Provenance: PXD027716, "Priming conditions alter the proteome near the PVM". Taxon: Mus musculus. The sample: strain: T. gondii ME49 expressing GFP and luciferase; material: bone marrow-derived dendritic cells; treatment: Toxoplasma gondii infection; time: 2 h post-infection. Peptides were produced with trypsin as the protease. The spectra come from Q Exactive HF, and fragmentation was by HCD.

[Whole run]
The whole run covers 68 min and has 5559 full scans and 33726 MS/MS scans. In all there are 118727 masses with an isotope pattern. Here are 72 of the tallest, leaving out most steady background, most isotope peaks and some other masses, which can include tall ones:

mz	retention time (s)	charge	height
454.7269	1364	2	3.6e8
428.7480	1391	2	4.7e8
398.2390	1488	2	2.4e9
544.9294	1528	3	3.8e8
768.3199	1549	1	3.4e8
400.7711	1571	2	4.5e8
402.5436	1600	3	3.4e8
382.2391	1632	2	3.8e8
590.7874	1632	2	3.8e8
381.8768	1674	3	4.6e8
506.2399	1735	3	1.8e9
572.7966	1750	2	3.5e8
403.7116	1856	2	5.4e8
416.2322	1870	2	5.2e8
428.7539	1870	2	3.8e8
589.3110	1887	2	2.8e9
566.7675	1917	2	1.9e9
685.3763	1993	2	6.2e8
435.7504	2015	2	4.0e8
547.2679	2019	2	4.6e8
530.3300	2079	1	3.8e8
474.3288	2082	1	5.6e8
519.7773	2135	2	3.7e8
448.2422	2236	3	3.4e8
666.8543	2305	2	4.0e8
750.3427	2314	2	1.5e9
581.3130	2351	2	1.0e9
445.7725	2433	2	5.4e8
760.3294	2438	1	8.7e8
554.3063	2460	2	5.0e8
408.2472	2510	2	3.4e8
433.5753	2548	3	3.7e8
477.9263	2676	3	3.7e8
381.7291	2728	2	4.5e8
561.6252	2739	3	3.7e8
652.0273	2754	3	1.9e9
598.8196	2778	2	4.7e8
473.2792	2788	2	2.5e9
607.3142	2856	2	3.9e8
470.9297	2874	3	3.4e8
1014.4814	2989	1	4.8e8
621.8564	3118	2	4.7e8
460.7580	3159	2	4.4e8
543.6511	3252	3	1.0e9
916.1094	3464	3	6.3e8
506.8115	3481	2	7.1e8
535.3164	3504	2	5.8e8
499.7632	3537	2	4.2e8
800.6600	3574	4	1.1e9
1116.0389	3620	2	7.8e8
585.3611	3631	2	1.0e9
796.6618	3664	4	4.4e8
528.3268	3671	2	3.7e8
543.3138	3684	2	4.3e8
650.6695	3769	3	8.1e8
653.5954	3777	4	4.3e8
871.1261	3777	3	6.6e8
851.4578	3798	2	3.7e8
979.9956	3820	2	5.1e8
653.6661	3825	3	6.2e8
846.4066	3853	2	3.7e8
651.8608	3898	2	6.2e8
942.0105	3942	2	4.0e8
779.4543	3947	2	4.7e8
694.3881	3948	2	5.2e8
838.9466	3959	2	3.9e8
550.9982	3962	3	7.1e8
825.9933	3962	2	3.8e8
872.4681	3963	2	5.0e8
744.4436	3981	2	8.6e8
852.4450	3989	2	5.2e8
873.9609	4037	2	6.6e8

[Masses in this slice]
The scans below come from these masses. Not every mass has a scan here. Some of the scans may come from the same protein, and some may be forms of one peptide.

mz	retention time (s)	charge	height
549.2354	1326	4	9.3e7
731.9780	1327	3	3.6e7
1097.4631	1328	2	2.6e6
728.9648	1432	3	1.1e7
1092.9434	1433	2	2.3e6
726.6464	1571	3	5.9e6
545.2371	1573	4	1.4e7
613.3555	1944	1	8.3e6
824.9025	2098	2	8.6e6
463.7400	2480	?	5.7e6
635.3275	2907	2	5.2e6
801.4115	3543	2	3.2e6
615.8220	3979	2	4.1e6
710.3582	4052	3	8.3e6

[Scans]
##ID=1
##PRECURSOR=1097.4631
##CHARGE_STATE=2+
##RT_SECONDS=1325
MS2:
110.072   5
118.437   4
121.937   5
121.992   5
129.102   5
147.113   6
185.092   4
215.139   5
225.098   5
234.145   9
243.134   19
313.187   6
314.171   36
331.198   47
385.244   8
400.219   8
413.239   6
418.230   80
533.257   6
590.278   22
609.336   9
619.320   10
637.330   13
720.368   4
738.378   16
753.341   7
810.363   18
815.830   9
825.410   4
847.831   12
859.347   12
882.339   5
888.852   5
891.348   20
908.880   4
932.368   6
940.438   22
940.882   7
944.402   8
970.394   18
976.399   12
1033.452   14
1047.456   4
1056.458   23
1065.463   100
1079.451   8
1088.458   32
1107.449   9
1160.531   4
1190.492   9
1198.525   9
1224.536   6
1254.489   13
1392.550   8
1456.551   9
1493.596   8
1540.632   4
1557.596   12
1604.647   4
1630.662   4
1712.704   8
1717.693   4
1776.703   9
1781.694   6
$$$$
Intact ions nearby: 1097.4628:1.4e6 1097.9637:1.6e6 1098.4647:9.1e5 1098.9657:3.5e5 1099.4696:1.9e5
Top candidate: LEAVSHTSDM(+15.99)HC(+57.02)GYGDSPSK (99%)
Peaks accounted for:
110.072 immonium H
129.102 y1-H2O
147.113 y1
185.092 int. SP
215.139 a2
225.098 int. SH
234.145 y2
243.134 b2
313.187 y3-H2O
314.171 b3
331.198 y3
385.244 a4
400.219 y4-H2O
413.239 b4
418.230 y4
533.257 y5
590.278 y6
609.336 a6
619.320 b6-H2O
637.330 b6
720.368 b7-H2O
738.378 b7
753.341 y7
810.363 y8
815.830 y15-CH4SO++
825.410 b8
847.831 y15++
859.347 y16-CH4SO++
882.339 y16-H2O++
888.852 b16++
891.348 y16++
908.880 y17-CH4SO++
932.368 b17++
940.438 b9
940.882 y17++
944.402 y18-CH4SO++
970.394 y9
976.399 y18++
1065.463 parent-CH4SO++
1088.458 parent-H2O++
1107.449 y10
1160.531 b11-CH4SO
1190.492 y11-CH4SO
1224.536 b11
1254.489 y11
1392.550 y13-CH4SO
1456.551 y13
1493.596 y14-CH4SO
1557.596 y14
1604.647 b14
1630.662 y15-CH4SO
1712.704 b16-CH4SO
1717.693 y16-CH4SO
1776.703 b16
1781.694 y16

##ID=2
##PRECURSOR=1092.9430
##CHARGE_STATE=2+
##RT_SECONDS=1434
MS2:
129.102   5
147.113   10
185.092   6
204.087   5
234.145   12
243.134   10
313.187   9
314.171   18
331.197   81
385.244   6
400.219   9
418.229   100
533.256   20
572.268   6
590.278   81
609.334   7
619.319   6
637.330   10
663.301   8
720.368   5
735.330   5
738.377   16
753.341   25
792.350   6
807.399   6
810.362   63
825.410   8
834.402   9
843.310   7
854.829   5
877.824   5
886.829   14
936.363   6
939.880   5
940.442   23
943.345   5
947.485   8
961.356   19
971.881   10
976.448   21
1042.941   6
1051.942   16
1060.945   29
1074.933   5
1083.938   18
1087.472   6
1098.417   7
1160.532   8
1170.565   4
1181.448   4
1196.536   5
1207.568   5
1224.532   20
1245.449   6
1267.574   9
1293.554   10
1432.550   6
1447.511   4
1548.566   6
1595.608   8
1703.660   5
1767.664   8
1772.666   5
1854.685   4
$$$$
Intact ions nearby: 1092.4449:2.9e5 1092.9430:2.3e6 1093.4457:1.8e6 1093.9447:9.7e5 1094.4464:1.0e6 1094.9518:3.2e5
Against scan 1, this peptide measures about 9.04 Da lighter. The peaks in common include that scan's y1, y2, y3, y4, y5, y6, y7 and y8. Moved by the same mass: that scan's b14 to 1595.608, b16 to 1767.664, y9 to 961.356, y10 to 1098.417, y11 to 1245.449.
Top candidate: LEAVSHTSDM(+15.99)HC(+47.98)GYGDSPSK (90%)
Peaks accounted for:
129.102 y1-H2O
147.113 y1
185.092 int. SP
234.145 y2
243.134 b2
313.187 y3-H2O
314.171 b3
331.197 y3
400.219 y4-H2O
418.229 y4
533.256 y5
572.268 y6-H2O
590.278 y6
609.334 a6
619.319 b6-H2O
637.330 b6
720.368 b7-H2O
735.330 y7-H2O
738.377 b7
753.341 y7
792.350 y8-H2O
807.399 b8-H2O
810.362 y8
825.410 b8
843.310 y15++
854.829 y16-CH4SO++
877.824 y16-H2O++
886.829 y16++
936.363 y17++
939.880 y18-CH4SO++
940.442 b9
943.345 y9-H2O
961.356 y9
971.881 y18++
1060.945 parent-CH4SO++
1083.938 parent-H2O++
1087.472 b10
1098.417 y10
1160.532 b11-CH4SO
1181.448 y11-CH4SO
1196.536 a11
1224.532 b11
1245.449 y11
1432.550 b13
1447.511 y13
1548.566 y14
1595.608 b14
1703.660 b16-CH4SO
1767.664 b16
1854.685 b17

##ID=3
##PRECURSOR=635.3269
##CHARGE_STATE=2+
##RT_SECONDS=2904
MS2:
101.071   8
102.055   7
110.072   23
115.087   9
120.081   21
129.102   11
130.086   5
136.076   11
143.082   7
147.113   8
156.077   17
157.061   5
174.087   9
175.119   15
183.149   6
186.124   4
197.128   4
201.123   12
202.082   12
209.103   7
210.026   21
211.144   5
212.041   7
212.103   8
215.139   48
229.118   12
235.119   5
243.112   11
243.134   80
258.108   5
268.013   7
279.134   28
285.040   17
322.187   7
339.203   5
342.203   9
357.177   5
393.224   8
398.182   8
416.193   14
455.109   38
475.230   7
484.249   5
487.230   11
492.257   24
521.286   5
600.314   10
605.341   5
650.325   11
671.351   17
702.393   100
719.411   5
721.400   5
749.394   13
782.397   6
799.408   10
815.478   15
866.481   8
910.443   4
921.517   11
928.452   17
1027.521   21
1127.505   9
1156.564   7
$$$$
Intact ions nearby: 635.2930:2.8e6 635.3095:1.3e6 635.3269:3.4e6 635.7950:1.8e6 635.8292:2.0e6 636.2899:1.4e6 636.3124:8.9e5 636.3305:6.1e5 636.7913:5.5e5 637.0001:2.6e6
Top candidate: no reliable match

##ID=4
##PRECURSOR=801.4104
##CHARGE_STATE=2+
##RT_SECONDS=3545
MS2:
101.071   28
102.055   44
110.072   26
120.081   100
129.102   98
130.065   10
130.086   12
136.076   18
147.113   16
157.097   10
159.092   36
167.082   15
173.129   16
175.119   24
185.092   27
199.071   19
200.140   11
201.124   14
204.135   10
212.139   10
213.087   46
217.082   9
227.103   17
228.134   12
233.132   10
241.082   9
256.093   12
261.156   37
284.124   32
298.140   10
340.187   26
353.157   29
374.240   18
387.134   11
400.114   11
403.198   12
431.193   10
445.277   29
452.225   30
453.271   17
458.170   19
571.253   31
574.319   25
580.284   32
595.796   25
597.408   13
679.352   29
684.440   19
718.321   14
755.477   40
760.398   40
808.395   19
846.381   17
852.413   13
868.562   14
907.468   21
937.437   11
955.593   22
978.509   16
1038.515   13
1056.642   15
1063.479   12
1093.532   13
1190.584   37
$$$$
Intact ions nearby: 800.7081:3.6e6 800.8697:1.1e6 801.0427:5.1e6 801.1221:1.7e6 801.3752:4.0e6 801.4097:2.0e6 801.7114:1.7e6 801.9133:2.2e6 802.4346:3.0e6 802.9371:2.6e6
Top candidate: WDDETSIASPVILR (90%)
Peaks accounted for:
102.055 immonium E
159.092 immonium W
175.119 y1
597.408 y5
684.440 y6
755.477 y7
868.562 y8
955.593 y9
1056.642 y10
Probably mixed in: SQHVQVEEGSEPDAFWEALGGK, charge 3, m/z 800.71; its peaks: y1 147.113, y2 204.135, y3 261.156, b3 353.157, y4 374.240, y5 445.277, b4 452.225, y6 574.319, b5 580.284, b6 679.352, y7 760.398, b7 808.395, y8 907.468, b8 937.437, y9 978.509, y10 1093.532, y11 1190.584

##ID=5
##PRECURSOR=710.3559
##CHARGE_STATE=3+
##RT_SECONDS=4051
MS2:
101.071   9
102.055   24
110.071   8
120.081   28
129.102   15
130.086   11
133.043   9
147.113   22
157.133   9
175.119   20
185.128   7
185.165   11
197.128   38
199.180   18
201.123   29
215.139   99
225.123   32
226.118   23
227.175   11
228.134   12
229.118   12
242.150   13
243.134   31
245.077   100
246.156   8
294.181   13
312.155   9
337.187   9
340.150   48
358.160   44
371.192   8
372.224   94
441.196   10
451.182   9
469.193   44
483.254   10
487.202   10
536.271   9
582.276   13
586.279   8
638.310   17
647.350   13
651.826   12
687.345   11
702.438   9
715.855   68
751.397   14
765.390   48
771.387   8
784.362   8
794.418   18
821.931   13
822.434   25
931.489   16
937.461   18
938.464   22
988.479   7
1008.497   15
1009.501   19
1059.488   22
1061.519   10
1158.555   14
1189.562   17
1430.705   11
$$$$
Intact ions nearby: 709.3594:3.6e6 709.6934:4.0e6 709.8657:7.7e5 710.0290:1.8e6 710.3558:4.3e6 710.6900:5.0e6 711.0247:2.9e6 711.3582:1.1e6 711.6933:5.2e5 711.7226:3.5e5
Top candidate: ELDELVGAIEEHFFQPQK (99%)
Peaks accounted for:
101.071 immonium Q
102.055 a1
110.071 immonium H
120.081 immonium F
129.102 y1-H2O
130.086 y1-NH3
147.113 y1
157.133 int. AI-CO
185.128 int. AI
201.123 int. LD-CO
215.139 a2
225.123 b2-H2O
226.118 int. QP
228.134 int. VGA
229.118 int. LD
242.150 int. GAI
243.134 b2
245.077 int. DE
340.150 b3-H2O
358.160 b3
371.192 int. GAIE
372.224 y3
469.193 b4-H2O
483.254 y4-NH3
487.202 b4
582.276 b5-H2O
586.279 y9-H2O++
647.350 y5
651.826 y10++
687.345 y11++
715.855 y12++
765.390 y13++
794.418 y6
821.931 y14++
822.434 y14++ isotope
1189.562 y9
1430.705 y12

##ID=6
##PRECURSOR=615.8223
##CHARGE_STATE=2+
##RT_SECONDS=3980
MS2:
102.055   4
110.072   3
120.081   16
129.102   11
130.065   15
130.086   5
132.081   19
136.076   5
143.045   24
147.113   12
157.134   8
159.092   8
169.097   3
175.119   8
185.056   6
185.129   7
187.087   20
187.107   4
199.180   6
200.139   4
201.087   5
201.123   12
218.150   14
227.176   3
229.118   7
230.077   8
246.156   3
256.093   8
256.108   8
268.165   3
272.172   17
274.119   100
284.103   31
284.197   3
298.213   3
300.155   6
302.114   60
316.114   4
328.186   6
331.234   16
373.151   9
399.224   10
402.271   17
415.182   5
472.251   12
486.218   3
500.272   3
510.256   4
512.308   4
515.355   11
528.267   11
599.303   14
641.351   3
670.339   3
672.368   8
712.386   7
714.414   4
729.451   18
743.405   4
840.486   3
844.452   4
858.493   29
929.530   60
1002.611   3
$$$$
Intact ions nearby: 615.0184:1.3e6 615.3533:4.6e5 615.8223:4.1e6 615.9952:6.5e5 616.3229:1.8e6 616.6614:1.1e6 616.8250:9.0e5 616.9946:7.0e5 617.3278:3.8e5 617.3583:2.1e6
Top candidate: DWAEDVLALAK (99%)
Peaks accounted for:
102.055 immonium E
129.102 y1-H2O
130.086 y1-NH3
147.113 y1
157.134 int. LA-CO
159.092 immonium W
185.129 int. LA
200.139 y2-H2O
201.087 int. AE
201.123 y2-NH3
218.150 y2
274.119 a2
284.103 b2-H2O
284.197 int. VLA
298.213 int. LAL
302.114 b2
316.114 int. AED
328.186 int. DVL
331.234 y3
373.151 b3
399.224 int. DVLA
402.271 y4
415.182 int. AEDV
515.355 y5
729.451 y7
840.486 y8-H2O
858.493 y8
929.530 y9

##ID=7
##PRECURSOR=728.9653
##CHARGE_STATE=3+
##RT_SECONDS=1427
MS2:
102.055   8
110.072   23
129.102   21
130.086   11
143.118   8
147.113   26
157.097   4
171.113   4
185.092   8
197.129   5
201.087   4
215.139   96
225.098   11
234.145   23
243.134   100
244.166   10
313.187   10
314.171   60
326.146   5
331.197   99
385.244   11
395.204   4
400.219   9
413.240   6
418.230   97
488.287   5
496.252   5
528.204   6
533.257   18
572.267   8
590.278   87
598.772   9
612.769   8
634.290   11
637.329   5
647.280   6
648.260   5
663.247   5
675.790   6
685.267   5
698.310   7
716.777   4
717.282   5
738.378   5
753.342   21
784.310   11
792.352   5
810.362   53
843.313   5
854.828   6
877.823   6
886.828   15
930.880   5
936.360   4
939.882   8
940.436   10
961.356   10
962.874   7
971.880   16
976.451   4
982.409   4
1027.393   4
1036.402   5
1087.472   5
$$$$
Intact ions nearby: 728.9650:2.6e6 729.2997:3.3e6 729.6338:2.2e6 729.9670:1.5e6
The same neutral mass as scan 2, at another charge and at about the same time. Shared peaks include that scan's y6, y7, y8, y9, y15++, y16++, y17++ and y18++.
Top candidate: LEAVSHTSDM(+15.99)HC(+47.98)GYGDSPSK (90%)
Peaks accounted for:
102.055 immonium E
110.072 immonium H
129.102 y1-H2O
130.086 y1-NH3
143.118 int. AV-CO
147.113 y1
157.097 y3-H2O++
171.113 int. AV
185.092 int. SP
201.087 int. EA
215.139 a2
225.098 int. SH
234.145 y2
243.134 b2
313.187 y3-H2O
314.171 b3
326.146 int. SHT
331.197 y3
385.244 a4
395.204 int. AVSH
400.219 y4-H2O
413.240 b4
418.230 y4
533.257 y5
572.267 y6-H2O
590.278 y6
612.769 b11++
637.329 b6
648.260 y18+++
716.777 b13++
717.282 b13++ isotope
738.378 b7
753.342 y7
792.352 y8-H2O
810.362 y8
843.313 y15++
854.828 y16-CH4SO++
877.823 y16-H2O++
886.828 y16++
936.360 y17++
939.882 y18-CH4SO++
940.436 b9
961.356 y9
962.874 y18-H2O++
971.880 y18++
1027.393 y19-H2O++
1036.402 y19++
1087.472 b10

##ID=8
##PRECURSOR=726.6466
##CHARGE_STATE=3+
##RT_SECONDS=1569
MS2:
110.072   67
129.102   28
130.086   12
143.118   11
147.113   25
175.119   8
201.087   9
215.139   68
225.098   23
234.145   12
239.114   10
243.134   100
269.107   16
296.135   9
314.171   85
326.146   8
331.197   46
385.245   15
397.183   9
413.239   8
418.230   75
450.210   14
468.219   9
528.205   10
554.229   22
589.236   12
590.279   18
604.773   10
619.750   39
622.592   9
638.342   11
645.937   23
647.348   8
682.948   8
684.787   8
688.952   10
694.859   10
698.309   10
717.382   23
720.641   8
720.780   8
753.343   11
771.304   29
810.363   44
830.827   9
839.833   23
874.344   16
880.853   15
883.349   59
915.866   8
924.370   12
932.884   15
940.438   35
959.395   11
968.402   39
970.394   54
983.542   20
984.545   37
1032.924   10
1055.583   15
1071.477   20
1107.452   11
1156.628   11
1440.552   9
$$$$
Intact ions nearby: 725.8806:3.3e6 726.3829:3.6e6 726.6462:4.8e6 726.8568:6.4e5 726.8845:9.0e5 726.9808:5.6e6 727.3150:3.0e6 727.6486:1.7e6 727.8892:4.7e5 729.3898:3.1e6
Relative to scan 1, the neutral mass is about 15.99 Da lighter. The peaks in common include scan 1's y2, y3, y4, y6, y7, y8, y9 and y10. Moved by the same mass, divided by the ion's charge: that scan's b16++ to 880.853, b17++ to 924.370, y13 to 1440.552, y15++ to 839.833, y16++ to 883.349.
Top candidate: LEAVSHTSDMHC(+57.02)GYGDSPSK (99%)
Peaks accounted for:
110.072 immonium H
129.102 y1-H2O
130.086 y1-NH3
147.113 y1
201.087 int. EA
215.139 a2
225.098 int. SH
234.145 y2
239.114 int. HT
243.134 b2
269.107 int. MH
314.171 b3
326.146 int. SHT
331.197 y3
385.245 a4
413.239 b4
418.230 y4
554.229 y10++
590.279 y6
604.773 b11++
619.750 y11++
645.937 y18+++
684.787 b12++
688.952 y19+++
720.641 parent-H2O+++
720.780 y13++
753.343 y7
771.304 y14++
810.363 y8
830.827 y15-H2O++
839.833 y15++
874.344 y16-H2O++
880.853 b16++
883.349 y16++
924.370 b17++
932.884 y17++
940.438 b9
959.395 y18-H2O++
968.402 y18++
970.394 y9
1032.924 y19++
1071.477 b10
1107.452 y10
1440.552 y13
Probably mixed in: ASHTAPQVLFSHR, charge 2, m/z 725.88; its peaks: y1 175.119, b3 296.135, b4 397.183, b5 468.219, y8 983.542

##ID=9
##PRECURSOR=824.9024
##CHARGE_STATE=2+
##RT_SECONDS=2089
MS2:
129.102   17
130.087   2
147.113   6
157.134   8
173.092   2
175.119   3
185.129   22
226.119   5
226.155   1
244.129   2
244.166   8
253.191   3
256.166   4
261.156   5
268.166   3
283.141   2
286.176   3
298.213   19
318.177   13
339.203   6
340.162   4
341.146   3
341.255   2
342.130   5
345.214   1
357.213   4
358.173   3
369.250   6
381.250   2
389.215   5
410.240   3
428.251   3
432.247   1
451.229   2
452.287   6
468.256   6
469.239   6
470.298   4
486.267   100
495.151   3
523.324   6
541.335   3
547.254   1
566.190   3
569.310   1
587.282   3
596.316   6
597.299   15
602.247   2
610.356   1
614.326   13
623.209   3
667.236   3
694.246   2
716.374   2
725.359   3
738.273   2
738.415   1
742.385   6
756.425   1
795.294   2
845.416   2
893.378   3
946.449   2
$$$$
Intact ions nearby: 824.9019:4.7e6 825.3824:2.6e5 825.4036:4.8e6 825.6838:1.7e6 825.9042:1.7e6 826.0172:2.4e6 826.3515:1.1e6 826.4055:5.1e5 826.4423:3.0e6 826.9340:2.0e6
Top candidate: ALLATASQC(+47.98)QQPAGNK (90%)
Peaks accounted for:
129.102 y1-H2O
130.087 y1-NH3
147.113 y1
157.134 a2
173.092 int. AT
185.129 b2
226.119 int. QP
244.129 y2-NH3
261.156 y2
268.166 int. LAT-H2O
286.176 int. LAT
298.213 b3
318.177 y3
340.162 int. PAGN
341.255 a4
357.213 int. LATA
369.250 b4
389.215 y4
452.287 b5-H2O
469.239 y5-NH3
470.298 b5
486.267 y5
495.151 int. SQC(+47.98)Q
523.324 b6-H2O
541.335 b6
597.299 y6-NH3
610.356 b7-H2O
614.326 y6
725.359 y7-NH3
738.415 b8-H2O
742.385 y7
756.425 b8
893.378 y8

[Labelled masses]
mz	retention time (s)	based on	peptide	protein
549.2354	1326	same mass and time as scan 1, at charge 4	LEAVSHTSDM(+15.99)HC(+57.02)GYGDSPSK	Cap1
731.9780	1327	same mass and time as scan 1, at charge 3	LEAVSHTSDM(+15.99)HC(+57.02)GYGDSPSK	Cap1
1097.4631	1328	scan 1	LEAVSHTSDM(+15.99)HC(+57.02)GYGDSPSK	Cap1
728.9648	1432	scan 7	LEAVSHTSDM(+15.99)HC(+47.98)GYGDSPSK	Cap1
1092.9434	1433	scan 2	LEAVSHTSDM(+15.99)HC(+47.98)GYGDSPSK	Cap1
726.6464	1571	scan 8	LEAVSHTSDMHC(+57.02)GYGDSPSK	Cap1
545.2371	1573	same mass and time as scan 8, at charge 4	LEAVSHTSDMHC(+57.02)GYGDSPSK	Cap1
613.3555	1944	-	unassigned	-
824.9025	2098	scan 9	ALLATASQC(+47.98)QQPAGNK	Cap1
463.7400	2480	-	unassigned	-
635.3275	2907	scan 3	unassigned	-
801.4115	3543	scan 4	WDDETSIASPVILR	Plcb2
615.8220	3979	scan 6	DWAEDVLALAK	Plcb2
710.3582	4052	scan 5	ELDELVGAIEEHFFQPQK	Pgm2

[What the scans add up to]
- Scans 1, 2, 7, 8 and 9: 2 peptides of Adenylyl cyclase-associated protein 1 (Cap1, P40124). These scans cover residues 18-37 and 84-99 of its 474 residues.
- Scans 4 and 6: 2 peptides of 1-phosphatidylinositol 4,5-bisphosphate phosphodiesterase beta-2 (Plcb2, A3KGF7). These scans cover residues 26-39 and 125-135 of its 1181 residues.